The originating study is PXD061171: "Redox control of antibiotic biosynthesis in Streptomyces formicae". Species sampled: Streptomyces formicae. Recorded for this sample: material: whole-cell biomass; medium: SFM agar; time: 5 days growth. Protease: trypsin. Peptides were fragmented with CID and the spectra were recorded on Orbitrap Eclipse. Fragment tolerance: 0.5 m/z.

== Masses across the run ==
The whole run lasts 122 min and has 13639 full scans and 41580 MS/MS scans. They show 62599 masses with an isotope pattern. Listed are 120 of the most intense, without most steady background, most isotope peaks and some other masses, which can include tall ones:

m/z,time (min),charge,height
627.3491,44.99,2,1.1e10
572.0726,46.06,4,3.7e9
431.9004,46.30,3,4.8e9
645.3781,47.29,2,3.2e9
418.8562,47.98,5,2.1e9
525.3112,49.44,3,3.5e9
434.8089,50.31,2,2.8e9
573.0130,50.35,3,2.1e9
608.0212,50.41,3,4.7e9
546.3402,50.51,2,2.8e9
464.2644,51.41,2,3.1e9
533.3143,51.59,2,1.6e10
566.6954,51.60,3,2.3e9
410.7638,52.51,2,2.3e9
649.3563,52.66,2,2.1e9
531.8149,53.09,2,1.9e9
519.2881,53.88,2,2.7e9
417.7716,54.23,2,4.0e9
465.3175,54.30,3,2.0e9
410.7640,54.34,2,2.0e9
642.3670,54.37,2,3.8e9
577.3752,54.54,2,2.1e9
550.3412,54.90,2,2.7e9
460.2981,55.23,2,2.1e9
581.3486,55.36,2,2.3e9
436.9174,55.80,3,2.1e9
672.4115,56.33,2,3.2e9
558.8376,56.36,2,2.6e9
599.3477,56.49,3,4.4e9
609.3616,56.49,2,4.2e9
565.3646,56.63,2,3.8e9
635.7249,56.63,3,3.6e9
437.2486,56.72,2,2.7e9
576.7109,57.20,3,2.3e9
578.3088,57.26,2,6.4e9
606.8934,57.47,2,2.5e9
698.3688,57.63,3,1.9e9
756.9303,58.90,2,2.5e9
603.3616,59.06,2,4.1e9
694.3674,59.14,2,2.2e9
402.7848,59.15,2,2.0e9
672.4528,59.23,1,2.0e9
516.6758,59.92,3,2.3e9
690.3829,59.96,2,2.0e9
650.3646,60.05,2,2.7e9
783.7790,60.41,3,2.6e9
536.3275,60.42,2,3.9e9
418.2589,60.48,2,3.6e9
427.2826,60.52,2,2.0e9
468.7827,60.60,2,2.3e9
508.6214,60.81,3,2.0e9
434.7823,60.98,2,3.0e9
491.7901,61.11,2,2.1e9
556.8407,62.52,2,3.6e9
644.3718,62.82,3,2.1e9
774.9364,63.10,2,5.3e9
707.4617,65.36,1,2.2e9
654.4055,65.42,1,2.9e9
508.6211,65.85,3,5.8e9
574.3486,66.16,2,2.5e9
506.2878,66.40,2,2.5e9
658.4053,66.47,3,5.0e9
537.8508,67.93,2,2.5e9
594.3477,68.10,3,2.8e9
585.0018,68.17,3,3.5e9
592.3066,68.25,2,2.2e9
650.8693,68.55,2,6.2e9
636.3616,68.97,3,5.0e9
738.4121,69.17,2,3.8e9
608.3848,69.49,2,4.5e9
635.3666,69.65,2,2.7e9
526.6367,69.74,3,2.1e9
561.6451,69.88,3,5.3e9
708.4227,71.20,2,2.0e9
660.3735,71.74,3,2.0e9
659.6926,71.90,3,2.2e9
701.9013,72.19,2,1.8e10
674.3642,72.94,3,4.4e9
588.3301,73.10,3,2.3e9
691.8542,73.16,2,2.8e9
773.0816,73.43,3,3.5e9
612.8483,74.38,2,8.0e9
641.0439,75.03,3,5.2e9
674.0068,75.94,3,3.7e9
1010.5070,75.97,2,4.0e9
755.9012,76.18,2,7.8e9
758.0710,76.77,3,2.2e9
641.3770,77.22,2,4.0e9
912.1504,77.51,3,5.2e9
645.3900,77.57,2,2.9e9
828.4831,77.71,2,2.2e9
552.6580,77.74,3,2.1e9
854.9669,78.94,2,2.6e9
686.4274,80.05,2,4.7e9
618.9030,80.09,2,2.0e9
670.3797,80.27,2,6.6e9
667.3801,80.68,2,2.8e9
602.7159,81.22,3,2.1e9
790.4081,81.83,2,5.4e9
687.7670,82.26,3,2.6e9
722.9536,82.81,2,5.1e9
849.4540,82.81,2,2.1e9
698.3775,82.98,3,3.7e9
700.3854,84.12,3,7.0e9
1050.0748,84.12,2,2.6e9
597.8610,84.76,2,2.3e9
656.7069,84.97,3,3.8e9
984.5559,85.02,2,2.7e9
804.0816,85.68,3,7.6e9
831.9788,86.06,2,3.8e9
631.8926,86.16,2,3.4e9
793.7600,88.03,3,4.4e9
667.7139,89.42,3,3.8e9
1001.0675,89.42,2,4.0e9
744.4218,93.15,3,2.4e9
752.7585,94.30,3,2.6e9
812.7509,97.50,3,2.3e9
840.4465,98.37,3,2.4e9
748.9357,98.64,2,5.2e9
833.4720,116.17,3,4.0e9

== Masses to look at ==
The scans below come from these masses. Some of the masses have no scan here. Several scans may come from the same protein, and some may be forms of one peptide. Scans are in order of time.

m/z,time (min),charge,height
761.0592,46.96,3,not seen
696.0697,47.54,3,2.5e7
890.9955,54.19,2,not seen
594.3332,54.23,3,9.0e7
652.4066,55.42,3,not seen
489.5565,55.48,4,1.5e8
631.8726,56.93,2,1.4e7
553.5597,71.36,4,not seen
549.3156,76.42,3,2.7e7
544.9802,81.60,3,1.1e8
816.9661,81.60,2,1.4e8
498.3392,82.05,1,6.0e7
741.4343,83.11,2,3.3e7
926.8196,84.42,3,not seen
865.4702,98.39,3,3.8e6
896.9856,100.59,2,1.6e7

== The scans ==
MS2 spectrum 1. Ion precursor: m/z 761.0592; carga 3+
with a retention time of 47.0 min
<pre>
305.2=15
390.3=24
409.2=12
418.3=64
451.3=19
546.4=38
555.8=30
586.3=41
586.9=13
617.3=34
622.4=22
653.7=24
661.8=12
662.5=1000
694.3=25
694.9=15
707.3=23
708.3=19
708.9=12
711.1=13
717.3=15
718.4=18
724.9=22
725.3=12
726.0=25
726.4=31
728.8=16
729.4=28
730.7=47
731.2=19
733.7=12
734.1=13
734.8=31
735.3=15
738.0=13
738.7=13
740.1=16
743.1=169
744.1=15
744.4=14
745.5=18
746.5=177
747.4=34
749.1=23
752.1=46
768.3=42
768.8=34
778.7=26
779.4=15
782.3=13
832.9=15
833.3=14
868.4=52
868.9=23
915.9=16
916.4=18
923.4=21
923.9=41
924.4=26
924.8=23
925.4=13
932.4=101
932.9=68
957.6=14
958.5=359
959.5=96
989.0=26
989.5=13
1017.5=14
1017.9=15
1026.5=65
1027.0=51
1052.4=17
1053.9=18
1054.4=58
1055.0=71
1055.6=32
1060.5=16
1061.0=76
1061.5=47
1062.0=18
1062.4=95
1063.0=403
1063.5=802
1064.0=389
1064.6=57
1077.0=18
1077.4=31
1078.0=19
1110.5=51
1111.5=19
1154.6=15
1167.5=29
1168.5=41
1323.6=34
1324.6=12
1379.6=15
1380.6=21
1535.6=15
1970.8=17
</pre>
Annotation: 622.4 (y3+ +GNK(+304.21)) | 1110.5 (y7+) | 1323.6 (y9+ +GR) | 662.5 (y9++) | 768.3 (y11++ +PD) | 868.4 (y13++ +AE) | 932.4 (y14++ +Q) | 418.3 (b1+ +(+304.21)-I) | 546.4 (b2+ +Q) | 617.3 (b3+ +A) | 746.5 (b4+ +E) | 958.5 (b6+ +PD) | 586.3 (b8++ +GR) | 923.4 (y14-H2O++) | 729.4 (b4-NH3+) | 390.3 (a1+) | 747.4 (b4+ M+1) | 959.5 (b6+ M+1) | 1111.5 (y7+ M+1) | 1324.6 (y9+ M+1)
Leading candidate: (+304.21)-IQAEPDGRPC(+57.02)AC(+57.02)GNK(+304.21)
Posterior probability: 0.98

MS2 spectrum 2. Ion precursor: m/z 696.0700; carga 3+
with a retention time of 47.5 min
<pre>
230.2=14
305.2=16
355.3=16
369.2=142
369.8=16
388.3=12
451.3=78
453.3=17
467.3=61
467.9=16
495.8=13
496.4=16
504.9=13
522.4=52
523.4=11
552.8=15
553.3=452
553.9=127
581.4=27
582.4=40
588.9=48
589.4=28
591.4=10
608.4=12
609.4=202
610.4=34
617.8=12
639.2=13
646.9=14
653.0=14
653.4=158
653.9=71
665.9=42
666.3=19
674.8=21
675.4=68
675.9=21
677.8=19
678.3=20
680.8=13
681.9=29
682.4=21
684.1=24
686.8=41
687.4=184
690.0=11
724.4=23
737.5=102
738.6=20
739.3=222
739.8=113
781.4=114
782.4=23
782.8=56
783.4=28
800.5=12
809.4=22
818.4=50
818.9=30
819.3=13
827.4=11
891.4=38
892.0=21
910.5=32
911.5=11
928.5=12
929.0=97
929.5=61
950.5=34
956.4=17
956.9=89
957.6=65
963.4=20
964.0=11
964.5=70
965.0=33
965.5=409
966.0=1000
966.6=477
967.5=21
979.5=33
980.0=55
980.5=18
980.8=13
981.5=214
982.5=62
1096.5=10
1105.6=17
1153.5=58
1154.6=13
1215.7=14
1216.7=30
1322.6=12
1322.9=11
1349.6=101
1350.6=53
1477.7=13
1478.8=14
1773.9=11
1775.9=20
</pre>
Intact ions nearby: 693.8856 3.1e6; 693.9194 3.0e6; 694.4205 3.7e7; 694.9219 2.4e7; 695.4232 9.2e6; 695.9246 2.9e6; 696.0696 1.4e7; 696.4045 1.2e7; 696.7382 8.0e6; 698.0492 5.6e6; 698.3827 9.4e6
Annotation: 451.3 (y1+ +K(+304.21)) | 522.4 (y2+ +A) | 609.4 (y3+ +S) | 724.4 (y4+ +D) | 781.4 (y5+ +G) | 910.5 (y6+ +E) | 981.5 (y7+ +A) | 1096.5 (y8+ +D) | 1153.5 (y9+ +G) | 1349.6 (y11+ +PV) | 675.4 (y11++) | 737.5 (b1+ +(+304.21)-K(+304.21)) | 369.2 (b1++) | 467.3 (b3++ +PV) | 553.3 (b5++ +GD) | 588.9 (b6++ +A) | 653.4 (b7++ +E) | 681.9 (b8++ +G) | 739.3 (b9++ +D) | 782.8 (b10++ +S) | 818.4 (b11++ +A) | 964.5 (y7-NH3+) | 523.4 (y2+ M+1) | 610.4 (y3+ M+1) | 738.6 (b1+ M+1) | 782.4 (y5+ M+1) | 911.5 (y6+ M+1) | 982.5 (y7+ M+1) | 1154.6 (y9+ M+1) | 1350.6 (y11+ M+1)
Leading candidate: (+304.21)-K(+304.21)PVGDAEGDSAK(+304.21)
Posterior probability: 0.99

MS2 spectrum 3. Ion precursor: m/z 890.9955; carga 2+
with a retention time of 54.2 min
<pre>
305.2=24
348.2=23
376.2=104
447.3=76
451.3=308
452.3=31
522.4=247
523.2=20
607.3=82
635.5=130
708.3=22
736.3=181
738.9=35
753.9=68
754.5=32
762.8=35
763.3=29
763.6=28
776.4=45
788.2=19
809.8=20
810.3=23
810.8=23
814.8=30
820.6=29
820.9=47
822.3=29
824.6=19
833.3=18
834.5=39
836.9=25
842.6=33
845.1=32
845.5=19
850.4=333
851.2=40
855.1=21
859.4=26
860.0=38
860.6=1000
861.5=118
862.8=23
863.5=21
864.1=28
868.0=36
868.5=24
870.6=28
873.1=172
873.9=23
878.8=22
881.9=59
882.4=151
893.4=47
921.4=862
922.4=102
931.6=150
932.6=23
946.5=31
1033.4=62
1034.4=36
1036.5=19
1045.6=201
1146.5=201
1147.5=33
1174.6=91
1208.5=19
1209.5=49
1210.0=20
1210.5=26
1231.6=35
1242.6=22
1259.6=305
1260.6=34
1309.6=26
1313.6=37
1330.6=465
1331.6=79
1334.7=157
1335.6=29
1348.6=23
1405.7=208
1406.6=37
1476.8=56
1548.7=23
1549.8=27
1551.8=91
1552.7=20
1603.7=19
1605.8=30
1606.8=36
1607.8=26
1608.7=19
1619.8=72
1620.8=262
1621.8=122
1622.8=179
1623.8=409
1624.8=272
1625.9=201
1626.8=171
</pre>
Annotation: 451.3 (y1+ +K(+304.21)) | 522.4 (y2+ +A) | 635.5 (y3+ +L) | 860.6 (y5+ +PQ) | 931.6 (y6+ +A) | 1045.6 (y7+ +N) | 1174.6 (y8+ +E) | 1334.7 (y9+ +C(+57.02)) | 1405.7 (y10+ +A) | 376.2 (b1+ +(+304.21)-A) | 447.3 (b2+ +A) | 607.3 (b3+ +C(+57.02)) | 736.3 (b4+ +E) | 850.4 (b5+ +N) | 921.4 (b6+ +A) | 1146.5 (b8+ +PQ) | 1259.6 (b9+ +L) | 1330.6 (b10+ +A) | 1242.6 (b9-NH3+) | 1313.6 (b10-NH3+) | 348.2 (a1+) | 708.3 (a4+) | 1231.6 (a9+) | 452.3 (y1+ M+1) | 851.2 (b5+ M+1) | 861.5 (y5+ M+1) | 922.4 (b6+ M+1) | 932.6 (y6+ M+1) | 1147.5 (b8+ M+1) | 1260.6 (b9+ M+1) | 1331.6 (b10+ M+1) | 1335.6 (y9+ M+1) | 1406.6 (y10+ M+1)
Leading candidate: (+304.21)-AAC(+57.02)ENAPQLAK(+304.21)
Posterior probability: 0.99

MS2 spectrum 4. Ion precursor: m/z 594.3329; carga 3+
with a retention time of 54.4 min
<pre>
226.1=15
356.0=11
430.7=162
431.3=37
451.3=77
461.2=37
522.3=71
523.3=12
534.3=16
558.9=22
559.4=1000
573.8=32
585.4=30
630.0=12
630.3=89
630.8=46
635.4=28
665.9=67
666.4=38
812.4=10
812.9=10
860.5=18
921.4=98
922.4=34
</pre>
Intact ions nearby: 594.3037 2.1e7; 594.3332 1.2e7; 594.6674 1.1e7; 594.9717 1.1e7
The same neutral mass as scan 3, in a different charge state and at about the same time. Shared peaks include scan 3's b6+, y1+, y2+, y3+ and y5+.
Annotation: 451.3 (y1+ +K(+304.21)) | 522.3 (y2+ +A) | 635.4 (y3+ +L) | 860.5 (y5+ +PQ) | 430.7 (y5++) | 921.4 (b6+) | 461.2 (b6++) | 573.8 (b8++ +PQ) | 630.3 (b9++ +L) | 665.9 (b10++ +A) | 523.3 (y2+ M+1) | 922.4 (b6+ M+1)
Leading candidate: (+304.21)-AAC(+57.02)ENAPQLAK(+304.21)
Posterior probability: 0.99

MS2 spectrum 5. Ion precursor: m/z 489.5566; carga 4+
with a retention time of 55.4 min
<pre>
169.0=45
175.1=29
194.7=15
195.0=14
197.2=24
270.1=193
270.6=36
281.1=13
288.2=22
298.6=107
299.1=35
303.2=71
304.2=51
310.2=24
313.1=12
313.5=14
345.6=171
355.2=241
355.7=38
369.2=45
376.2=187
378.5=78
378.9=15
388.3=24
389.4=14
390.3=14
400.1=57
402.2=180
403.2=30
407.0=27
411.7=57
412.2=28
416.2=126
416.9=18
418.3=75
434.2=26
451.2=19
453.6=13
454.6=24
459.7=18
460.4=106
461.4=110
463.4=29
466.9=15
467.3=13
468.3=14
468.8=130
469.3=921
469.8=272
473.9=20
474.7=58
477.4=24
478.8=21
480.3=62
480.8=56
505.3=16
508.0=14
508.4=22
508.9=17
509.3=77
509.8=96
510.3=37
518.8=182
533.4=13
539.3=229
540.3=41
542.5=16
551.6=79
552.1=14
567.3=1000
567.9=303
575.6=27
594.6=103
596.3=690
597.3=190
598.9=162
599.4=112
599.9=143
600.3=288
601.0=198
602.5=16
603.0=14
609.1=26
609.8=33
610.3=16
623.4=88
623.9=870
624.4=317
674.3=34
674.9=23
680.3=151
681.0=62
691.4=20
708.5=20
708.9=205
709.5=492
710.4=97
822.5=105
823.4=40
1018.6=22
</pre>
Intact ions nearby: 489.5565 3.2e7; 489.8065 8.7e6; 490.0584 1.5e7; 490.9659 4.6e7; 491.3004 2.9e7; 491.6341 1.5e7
Annotation: 175.1 (y1+ +R) | 303.2 (y2+ +Q) | 402.2 (y3+ +V) | 539.3 (y4+ +H) | 270.1 (y4++) | 596.3 (y5+ +G) | 298.6 (y5++) | 709.5 (y6+ +L) | 355.2 (y6++) | 822.5 (y7+ +I) | 411.7 (y7++) | 461.4 (y8++ +V) | 1018.6 (y9+ +P) | 509.8 (y9++) | 434.2 (b1+ +(+304.21)-E) | 469.3 (b3++ +AK(+304.21)) | 567.3 (b5++ +PV) | 623.9 (b6++ +I) | 680.3 (b7++ +L) | 708.9 (b8++ +G) | 518.8 (b9+++ +H) | 594.6 (b11+++ +VQ) | 403.2 (y3+ M+1) | 540.3 (y4+ M+1) | 597.3 (y5+ M+1) | 710.4 (y6+ M+1) | 823.4 (y7+ M+1)
Leading candidate: (+304.21)-EAK(+304.21)PVILGHVQR
Posterior probability: 0.99

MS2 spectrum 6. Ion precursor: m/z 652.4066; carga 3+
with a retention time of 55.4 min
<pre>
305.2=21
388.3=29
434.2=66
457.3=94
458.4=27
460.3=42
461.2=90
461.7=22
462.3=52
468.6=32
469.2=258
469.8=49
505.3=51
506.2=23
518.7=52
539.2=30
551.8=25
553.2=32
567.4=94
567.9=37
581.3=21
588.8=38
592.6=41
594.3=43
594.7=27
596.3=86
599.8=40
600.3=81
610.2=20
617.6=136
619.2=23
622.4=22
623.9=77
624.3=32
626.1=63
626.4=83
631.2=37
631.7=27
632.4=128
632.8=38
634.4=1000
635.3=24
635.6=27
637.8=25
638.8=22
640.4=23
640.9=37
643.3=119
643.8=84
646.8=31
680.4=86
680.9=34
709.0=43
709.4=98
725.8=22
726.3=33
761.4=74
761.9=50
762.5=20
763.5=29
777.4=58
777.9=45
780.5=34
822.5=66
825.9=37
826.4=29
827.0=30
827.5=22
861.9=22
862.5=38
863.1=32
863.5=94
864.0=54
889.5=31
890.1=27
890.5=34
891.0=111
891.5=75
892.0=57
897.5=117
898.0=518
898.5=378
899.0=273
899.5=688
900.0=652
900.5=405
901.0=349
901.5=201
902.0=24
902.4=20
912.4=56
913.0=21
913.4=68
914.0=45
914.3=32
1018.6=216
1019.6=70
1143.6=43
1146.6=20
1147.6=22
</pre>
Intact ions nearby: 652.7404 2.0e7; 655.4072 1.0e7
Same neutral mass as scan 5, at another charge and at about the same time. Recurring here: that scan's b3++, b5++, b7++, y5+, y6+, y7+, y8++ and y9+.
Annotation: 596.3 (y5+) | 709.4 (y6+ +L) | 822.5 (y7+ +I) | 461.2 (y8++ +V) | 1018.6 (y9+ +P) | 434.2 (b1+ +(+304.21)-E) | 505.3 (b2+ +A) | 469.2 (b3++ +K(+304.21)) | 567.4 (b5++ +PV) | 680.4 (b7++ +IL) | 891.0 (b11++) | 506.2 (b2+ M+1) | 1019.6 (y9+ M+1)
Leading candidate: (+304.21)-EAK(+304.21)PVILGHVQR
Posterior probability: 0.90

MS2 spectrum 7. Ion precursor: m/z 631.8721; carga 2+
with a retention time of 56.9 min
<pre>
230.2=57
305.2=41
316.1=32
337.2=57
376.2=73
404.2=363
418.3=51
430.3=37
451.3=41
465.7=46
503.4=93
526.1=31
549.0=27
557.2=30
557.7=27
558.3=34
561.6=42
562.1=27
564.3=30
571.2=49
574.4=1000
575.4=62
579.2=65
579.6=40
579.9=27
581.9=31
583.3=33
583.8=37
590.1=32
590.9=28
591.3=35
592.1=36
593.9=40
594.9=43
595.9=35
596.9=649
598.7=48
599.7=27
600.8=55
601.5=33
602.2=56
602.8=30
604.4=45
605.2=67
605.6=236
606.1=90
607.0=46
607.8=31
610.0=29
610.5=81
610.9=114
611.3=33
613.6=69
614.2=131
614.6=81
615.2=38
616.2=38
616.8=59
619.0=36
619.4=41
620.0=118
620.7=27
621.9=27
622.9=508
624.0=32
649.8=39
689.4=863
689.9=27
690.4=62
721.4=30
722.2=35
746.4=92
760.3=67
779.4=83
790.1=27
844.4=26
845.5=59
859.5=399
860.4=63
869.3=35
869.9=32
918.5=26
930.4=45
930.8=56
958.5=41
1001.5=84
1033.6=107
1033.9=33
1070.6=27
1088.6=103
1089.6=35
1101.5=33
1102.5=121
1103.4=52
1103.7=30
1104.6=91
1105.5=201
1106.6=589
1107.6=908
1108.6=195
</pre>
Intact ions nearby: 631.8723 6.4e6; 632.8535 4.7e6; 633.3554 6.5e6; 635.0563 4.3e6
Annotation: 760.3 (y8+) | 503.4 (b2+ +(+304.21)-VV) | 746.4 (b5+ +ADG) | 1001.5 (b8+ +LAA) | 1088.6 (b9+ +S) | 1070.6 (b9-H2O+) | 376.2 (a1+) | 404.2 (y4+ or b1+) | 574.4 (b3+ or y6+) | 689.4 (y7+ or b4+) | 859.5 (y9+ or b6+) | 622.9 (precursor-H2O++) | 1089.6 (b9+ M+1)
Leading candidate: (+304.21)-VVADGLAASR
Posterior probability: 0.99

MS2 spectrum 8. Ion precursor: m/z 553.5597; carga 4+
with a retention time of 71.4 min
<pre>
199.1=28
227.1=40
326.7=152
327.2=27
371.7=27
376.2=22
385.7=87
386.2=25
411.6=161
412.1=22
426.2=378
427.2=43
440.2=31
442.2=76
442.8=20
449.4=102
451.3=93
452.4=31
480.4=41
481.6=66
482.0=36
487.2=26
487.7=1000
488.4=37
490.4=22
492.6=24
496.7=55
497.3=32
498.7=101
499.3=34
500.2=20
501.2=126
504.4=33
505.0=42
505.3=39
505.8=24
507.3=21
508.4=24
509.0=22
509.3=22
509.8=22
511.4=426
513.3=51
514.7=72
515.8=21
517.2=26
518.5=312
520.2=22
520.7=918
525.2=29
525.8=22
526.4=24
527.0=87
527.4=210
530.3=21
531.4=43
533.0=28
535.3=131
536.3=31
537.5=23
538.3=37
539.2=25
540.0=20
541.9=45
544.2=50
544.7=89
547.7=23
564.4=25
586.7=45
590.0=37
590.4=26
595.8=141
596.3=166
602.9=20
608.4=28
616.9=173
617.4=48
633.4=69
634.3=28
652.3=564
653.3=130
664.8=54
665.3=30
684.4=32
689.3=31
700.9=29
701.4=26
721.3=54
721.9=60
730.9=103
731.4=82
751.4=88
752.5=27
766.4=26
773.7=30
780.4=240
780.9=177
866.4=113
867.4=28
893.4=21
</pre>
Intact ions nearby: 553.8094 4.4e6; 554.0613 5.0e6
Annotation: 426.2 (y4+) | 652.3 (y6+ +PE) | 326.7 (y6++) | 751.4 (y7+ +V) | 866.4 (y8+ +D) | 527.0 (y14+++) | 518.5 (b3+ +(+304.21)-AAA) | 633.4 (b4+ +D) | 385.7 (b5++ +H) | 498.7 (b7++ +IL) | 616.9 (b9++ +VH) | 411.6 (b9+++) | 449.4 (b10+++ +L) | 730.9 (b11++ +D) | 487.7 (b11+++) | 780.4 (b12++ +V) | 520.7 (b12+++) | 596.3 (b14+++ +PE) | 427.2 (y4+ M+1) | 653.3 (y6+ M+1) | 752.5 (y7+ M+1) | 867.4 (y8+ M+1)
Leading candidate: (+304.21)-AAADHILVHLDVPEPGPR
Posterior probability: 0.99

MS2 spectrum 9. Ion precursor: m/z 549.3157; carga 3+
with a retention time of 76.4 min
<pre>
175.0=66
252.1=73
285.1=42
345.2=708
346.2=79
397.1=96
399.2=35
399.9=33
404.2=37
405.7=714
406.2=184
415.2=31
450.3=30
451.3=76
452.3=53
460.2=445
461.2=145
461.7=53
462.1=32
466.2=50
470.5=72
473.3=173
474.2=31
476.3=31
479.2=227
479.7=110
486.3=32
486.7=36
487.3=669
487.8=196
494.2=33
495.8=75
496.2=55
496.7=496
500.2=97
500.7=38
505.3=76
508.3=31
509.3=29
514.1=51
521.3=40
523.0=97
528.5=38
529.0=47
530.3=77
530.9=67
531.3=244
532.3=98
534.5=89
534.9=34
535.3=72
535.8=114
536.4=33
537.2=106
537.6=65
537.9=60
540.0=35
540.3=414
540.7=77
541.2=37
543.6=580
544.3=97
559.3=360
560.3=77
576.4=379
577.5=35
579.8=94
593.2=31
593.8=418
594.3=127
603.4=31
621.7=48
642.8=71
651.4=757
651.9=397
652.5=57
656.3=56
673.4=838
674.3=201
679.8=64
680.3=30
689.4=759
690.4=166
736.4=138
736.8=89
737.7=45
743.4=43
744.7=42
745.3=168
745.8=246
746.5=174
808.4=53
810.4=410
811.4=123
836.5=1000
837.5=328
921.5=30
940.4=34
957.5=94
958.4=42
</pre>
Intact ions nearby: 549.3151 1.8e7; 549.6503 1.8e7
Annotation: 175.0 (y1+ +R) | 345.2 (y3+ +GL) | 460.2 (y4+ +N(+0.98)) | 559.3 (y5+ +V) | 673.4 (y6+ +N) | 810.4 (y7+ +H) | 405.7 (y7++) | 957.5 (y8+ +F) | 479.2 (y8++) | 404.2 (b1+ +(+304.21)-V) | 505.3 (b2+ +T) | 576.4 (b3+ +A) | 689.4 (b4+ +L) | 836.5 (b5+ +F) | 487.3 (b6++ +H) | 544.3 (b7++ +N) | 593.8 (b8++ +V) | 651.4 (b9++ +N(+0.98)) | 679.8 (b10++ +G) | 736.4 (b11++ +L) | 543.6 (precursor-H2O+++) | 461.2 (y4+ M+1) | 560.3 (y5+ M+1) | 577.5 (b3+ M+1) | 674.3 (y6+ M+1) | 690.4 (b4+ M+1) | 811.4 (y7+ M+1) | 837.5 (b5+ M+1) | 958.4 (y8+ M+1)
Leading candidate: (+304.21)-VTALFHNVN(+0.98)GLR
Posterior probability: 0.99

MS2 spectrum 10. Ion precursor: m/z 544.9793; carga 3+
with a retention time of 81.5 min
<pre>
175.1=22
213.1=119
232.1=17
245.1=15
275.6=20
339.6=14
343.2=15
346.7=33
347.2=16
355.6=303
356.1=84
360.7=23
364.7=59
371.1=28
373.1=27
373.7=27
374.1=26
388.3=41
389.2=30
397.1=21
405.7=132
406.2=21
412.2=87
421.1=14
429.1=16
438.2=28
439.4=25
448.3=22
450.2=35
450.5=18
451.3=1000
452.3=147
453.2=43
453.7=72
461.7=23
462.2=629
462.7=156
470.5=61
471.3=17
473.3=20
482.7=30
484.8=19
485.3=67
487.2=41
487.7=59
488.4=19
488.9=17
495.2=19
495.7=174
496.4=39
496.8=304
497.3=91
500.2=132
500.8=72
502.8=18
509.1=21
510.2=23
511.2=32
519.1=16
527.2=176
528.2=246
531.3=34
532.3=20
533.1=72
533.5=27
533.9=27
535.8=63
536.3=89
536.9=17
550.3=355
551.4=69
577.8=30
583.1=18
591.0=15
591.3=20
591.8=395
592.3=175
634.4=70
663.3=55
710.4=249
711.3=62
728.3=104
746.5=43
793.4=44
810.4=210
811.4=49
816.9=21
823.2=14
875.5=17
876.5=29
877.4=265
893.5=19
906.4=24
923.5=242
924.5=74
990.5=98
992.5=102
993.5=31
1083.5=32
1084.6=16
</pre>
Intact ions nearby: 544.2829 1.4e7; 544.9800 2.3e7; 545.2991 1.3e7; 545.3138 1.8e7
Annotation: 451.3 (y1+ +K(+304.21)) | 550.3 (y2+ +V) | 710.4 (y3+ +C(+57.02)) | 355.6 (y3++) | 412.2 (y4++ +L) | 663.3 (b4+) | 810.4 (b5+ +F) | 405.7 (b5++) | 923.5 (b6+ +L) | 462.2 (b6++) | 1083.5 (b7+ +C(+57.02)) | 591.8 (b8++ +V) | 473.3 (b2-H2O+) | 452.3 (y1+ M+1) | 551.4 (y2+ M+1) | 711.3 (y3+ M+1) | 811.4 (b5+ M+1) | 924.5 (b6+ M+1) | 1084.6 (b7+ M+1)
Leading candidate: (+304.21)-SVGDFLC(+57.02)VK(+304.21)
Posterior probability: 0.98

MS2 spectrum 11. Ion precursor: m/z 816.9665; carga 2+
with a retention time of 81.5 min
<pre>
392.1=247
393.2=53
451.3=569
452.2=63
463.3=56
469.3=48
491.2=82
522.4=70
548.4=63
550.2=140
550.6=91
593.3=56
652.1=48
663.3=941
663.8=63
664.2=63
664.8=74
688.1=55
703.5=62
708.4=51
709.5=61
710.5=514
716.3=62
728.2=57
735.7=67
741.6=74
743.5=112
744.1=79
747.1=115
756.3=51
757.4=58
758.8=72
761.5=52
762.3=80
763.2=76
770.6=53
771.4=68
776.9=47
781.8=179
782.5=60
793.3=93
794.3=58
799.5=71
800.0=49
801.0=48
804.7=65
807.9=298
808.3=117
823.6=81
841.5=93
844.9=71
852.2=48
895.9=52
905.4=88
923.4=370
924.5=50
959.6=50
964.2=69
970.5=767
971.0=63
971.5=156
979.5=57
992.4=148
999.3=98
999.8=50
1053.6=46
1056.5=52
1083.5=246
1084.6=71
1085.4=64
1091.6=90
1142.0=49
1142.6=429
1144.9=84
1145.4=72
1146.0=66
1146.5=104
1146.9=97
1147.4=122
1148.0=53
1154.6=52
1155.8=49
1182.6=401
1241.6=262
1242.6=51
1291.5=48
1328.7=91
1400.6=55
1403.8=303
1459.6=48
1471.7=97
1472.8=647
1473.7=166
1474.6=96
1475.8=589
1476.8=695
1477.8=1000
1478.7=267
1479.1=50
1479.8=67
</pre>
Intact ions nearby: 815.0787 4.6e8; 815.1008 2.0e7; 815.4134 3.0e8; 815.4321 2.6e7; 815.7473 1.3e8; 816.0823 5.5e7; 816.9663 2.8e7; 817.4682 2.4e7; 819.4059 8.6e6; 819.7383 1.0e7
Same neutral mass as scan 10, in a different charge state and at about the same time. Shared peaks include that scan's b4+, b6+, b7+, y1+, y2+ and y3+.
Annotation: 451.3 (y1+ +K(+304.21)) | 550.2 (y2+ +V) | 710.5 (y3+ +C(+57.02)) | 823.6 (y4+ +L) | 970.5 (y5+ +F) | 1142.6 (y7+ +GD) | 1241.6 (y8+ +V) | 392.1 (b1+ +(+304.21)-S) | 491.2 (b2+ +V) | 548.4 (b3+ +G) | 663.3 (b4+ +D) | 923.4 (b6+ +FL) | 1083.5 (b7+ +C(+57.02)) | 1182.6 (b8+ +V) | 905.4 (b6-H2O+) | 463.3 (a2+) | 1154.6 (a8+) | 807.9 (precursor-H2O++) | 393.2 (b1+ M+1) | 452.2 (y1+ M+1) | 924.5 (b6+ M+1) | 1084.6 (b7+ M+1) | 1242.6 (y8+ M+1)
Leading candidate: (+304.21)-SVGDFLC(+57.02)VK(+304.21)
Posterior probability: 0.99

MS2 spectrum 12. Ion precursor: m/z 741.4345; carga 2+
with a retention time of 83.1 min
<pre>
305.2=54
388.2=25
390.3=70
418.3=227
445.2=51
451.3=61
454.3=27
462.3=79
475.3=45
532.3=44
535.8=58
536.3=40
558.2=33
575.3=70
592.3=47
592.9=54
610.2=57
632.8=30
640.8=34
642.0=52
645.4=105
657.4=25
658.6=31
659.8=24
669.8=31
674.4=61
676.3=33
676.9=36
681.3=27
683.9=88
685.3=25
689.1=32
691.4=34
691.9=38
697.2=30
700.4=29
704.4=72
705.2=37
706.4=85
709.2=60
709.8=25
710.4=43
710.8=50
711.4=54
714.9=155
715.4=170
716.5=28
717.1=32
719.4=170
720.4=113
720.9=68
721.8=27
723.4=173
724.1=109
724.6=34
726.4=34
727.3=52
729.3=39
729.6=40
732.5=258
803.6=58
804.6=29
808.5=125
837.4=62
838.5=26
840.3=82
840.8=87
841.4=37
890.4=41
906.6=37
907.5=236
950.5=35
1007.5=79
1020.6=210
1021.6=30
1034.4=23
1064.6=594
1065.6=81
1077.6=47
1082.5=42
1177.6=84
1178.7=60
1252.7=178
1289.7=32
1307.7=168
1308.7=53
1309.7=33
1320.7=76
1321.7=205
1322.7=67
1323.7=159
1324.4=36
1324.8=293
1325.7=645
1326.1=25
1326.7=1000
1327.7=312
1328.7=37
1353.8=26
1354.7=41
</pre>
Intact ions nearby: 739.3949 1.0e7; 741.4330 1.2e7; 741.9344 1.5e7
Annotation: no assignments
Leading candidate: unidentified

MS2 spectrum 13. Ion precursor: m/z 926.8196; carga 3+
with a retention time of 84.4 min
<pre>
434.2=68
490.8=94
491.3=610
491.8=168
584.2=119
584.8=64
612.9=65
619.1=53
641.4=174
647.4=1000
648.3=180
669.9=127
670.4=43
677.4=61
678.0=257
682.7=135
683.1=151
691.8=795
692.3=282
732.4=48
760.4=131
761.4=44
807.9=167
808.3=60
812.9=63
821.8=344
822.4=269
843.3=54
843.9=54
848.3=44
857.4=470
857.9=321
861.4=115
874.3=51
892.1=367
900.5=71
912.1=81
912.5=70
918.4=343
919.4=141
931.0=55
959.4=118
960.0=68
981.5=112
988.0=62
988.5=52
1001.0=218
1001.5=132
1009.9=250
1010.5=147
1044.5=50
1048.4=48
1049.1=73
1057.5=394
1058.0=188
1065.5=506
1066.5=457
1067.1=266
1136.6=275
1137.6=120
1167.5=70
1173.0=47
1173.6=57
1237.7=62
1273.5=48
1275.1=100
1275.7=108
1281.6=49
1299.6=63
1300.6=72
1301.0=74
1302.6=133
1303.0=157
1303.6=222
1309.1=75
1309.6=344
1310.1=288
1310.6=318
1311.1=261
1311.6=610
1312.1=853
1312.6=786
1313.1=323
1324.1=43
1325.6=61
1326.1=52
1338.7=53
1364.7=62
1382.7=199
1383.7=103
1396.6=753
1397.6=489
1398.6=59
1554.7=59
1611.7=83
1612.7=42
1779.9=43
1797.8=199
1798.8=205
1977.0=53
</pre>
Annotation: 647.4 (y6+) | 760.4 (y7+ +I) | 861.4 (y8+ +T) | 918.4 (y9+ +G) | 1065.5 (y10+ +F) | 1136.6 (y11+ +A) | 1299.6 (y12+ +Y) | 1396.6 (y13+ +P) | 1554.7 (y15+ +GT) | 1611.7 (y16+ +G) | 1797.8 (y17+ +W) | 1173.0 (y19++ +K(+304.21)D) | 434.2 (b1+ +(+304.21)-E) | 981.5 (b3+ +K(+304.21)D) | 491.3 (b3++) | 1167.5 (b4+ +W) | 584.2 (b4++) | 612.9 (b5++ +G) | 1382.7 (b7+ +GT) | 691.8 (b7++) | 821.8 (b9++ +PY) | 857.4 (b10++ +A) | 931.0 (b11++ +F) | 959.4 (b12++ +G) | 1009.9 (b13++ +T) | 1303.0 (b19++) | 900.5 (y9-H2O+) | 1779.9 (y17-H2O+) | 1364.7 (b7-H2O+) | 1001.0 (b13-H2O++) | 1057.5 (b14-H2O++) | 641.4 (b6++ or y12-H2O++) | 648.3 (y6+ M+1) | 761.4 (y7+ M+1) | 919.4 (y9+ M+1) | 1137.6 (y11+ M+1) | 1383.7 (b7+ M+1) | 1397.6 (y13+ M+1) | 1612.7 (y16+ M+1) | 1798.8 (y17+ M+1)
Leading candidate: (+304.21)-EK(+304.21)DWGGTPYAFGTIPNFGGR
Posterior probability: 0.99

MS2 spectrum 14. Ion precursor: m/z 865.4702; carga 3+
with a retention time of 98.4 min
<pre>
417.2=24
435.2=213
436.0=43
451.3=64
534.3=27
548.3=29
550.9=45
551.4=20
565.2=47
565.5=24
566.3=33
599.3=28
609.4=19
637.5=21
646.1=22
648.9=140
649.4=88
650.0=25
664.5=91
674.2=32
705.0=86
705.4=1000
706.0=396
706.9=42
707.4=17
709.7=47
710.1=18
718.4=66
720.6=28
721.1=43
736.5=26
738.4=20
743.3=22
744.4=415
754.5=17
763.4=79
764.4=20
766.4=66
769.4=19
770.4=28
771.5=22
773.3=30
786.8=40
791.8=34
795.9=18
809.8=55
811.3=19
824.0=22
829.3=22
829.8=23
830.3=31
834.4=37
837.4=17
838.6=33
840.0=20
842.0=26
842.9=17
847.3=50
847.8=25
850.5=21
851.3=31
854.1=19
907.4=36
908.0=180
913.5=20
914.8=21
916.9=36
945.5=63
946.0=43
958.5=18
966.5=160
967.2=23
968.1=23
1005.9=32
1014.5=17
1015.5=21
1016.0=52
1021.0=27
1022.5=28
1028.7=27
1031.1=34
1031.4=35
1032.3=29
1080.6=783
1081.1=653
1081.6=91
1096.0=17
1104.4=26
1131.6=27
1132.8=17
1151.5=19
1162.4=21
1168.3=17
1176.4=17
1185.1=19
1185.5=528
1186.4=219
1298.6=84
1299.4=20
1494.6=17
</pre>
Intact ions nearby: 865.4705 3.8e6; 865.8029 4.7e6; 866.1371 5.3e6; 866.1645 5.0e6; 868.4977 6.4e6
Annotation: 435.2 (y4+) | 534.3 (y5+ +V) | 1031.4 (y9+) | 1185.5 (y11+ +PG) | 1298.6 (y12+ +L) | 648.9 (b9++) | 945.5 (b14++) | 1031.1 (b16++ +GN) | 1080.6 (b17++ +V) | 417.2 (y4-H2O+) | 851.3 (y8-NH3+) | 705.4 (b10++ or y7+) | 436.0 (y4+ M+1) | 1032.3 (y9+ M+1) | 1186.4 (y11+ M+1)
Leading candidate: (+304.21)-LRELGINPVLPGYYGNVPDGF
Posterior probability: 0.99

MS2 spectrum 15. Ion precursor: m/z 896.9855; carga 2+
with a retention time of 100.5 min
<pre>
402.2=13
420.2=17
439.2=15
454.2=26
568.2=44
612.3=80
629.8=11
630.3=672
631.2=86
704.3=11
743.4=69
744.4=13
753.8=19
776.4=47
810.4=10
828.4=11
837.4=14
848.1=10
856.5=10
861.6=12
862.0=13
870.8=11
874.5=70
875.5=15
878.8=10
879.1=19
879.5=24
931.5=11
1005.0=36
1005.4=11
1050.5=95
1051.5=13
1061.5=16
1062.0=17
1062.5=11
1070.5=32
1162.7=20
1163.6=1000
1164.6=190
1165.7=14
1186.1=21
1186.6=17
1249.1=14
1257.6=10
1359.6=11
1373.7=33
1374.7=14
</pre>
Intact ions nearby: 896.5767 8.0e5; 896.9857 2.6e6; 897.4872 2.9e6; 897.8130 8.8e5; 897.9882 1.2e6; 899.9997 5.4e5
Annotation: 630.3 (y7+) | 743.4 (y8+ +I) | 1050.5 (b7+) | 1163.6 (b8+ +I) | 1373.7 (b10+ +PI) | 612.3 (y7-H2O+) | 631.2 (y7+ M+1) | 744.4 (y8+ M+1) | 1051.5 (b7+ M+1) | 1164.6 (b8+ M+1) | 1374.7 (b10+ M+1)
Leading candidate: (+304.21)-EIGFDALIPIGGEGT
Posterior probability: 0.90

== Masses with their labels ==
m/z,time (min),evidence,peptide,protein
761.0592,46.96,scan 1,(+304.21)-IQAEPDGRPC(+57.02)AC(+57.02)GNK(+304.21),"Mlc, transcriptional repressor of MalT (The transcriptional activator of maltose regulon) and manXYZ operon (A0A291QKF6)"
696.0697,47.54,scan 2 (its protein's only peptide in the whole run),(+304.21)-K(+304.21)PVGDAEGDSAK(+304.21),Putative exporter (A0A291QDI9) (rests on one peptide)
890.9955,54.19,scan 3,(+304.21)-AAC(+57.02)ENAPQLAK(+304.21),pfkA
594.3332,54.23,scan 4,(+304.21)-AAC(+57.02)ENAPQLAK(+304.21),pfkA
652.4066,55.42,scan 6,(+304.21)-EAK(+304.21)PVILGHVQR,pfkA
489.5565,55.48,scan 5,(+304.21)-EAK(+304.21)PVILGHVQR,pfkA
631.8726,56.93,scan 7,(+304.21)-VVADGLAASR,"Mlc, transcriptional repressor of MalT (The transcriptional activator of maltose regulon) and manXYZ operon (A0A291QKF6)"
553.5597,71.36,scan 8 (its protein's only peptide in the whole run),(+304.21)-AAADHILVHLDVPEPGPR,"Transcriptional regulator, TetR family (A0A291QFR7) (rests on one peptide)"
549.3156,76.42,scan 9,(+304.21)-VTALFHNVN(+0.98)GLR,Alpha-N-acetylglucosaminidase (A0A291Q6K1)
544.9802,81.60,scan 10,(+304.21)-SVGDFLC(+57.02)VK(+304.21),"Mlc, transcriptional repressor of MalT (The transcriptional activator of maltose regulon) and manXYZ operon (A0A291QKF6)"
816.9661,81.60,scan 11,(+304.21)-SVGDFLC(+57.02)VK(+304.21),"Mlc, transcriptional repressor of MalT (The transcriptional activator of maltose regulon) and manXYZ operon (A0A291QKF6)"
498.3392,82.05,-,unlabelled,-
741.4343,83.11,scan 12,unlabelled,-
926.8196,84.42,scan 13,(+304.21)-EK(+304.21)DWGGTPYAFGTIPNFGGR,Alpha-N-acetylglucosaminidase (A0A291Q6K1)
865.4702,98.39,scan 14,(+304.21)-LRELGINPVLPGYYGNVPDGF,Alpha-N-acetylglucosaminidase (A0A291Q6K1)
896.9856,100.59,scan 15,(+304.21)-EIGFDALIPIGGEGT,pfkA

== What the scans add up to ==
- Scans 1, 7, 10 and 11: 3 peptides of Mlc, transcriptional repressor of MalT (The transcriptional activator of maltose regulon) and manXYZ operon (KY5_6925, A0A291QKF6). These scans cover residues 55-64, 203-211 and 240-254 of its 396 residues.
- Scans 3, 4, 5, 6 and 15: 3 peptides of ATP-dependent 6-phosphofructokinase (pfkA, A0A291QFJ3). These scans cover residues 80-105 and 264-275 of its 341 residues.
- Scans 9, 13 and 14: 3 peptides of Alpha-N-acetylglucosaminidase (KY5_2214, A0A291Q6K1). These scans cover residues 244-264, 392-411 and 764-775 of its 1043 residues.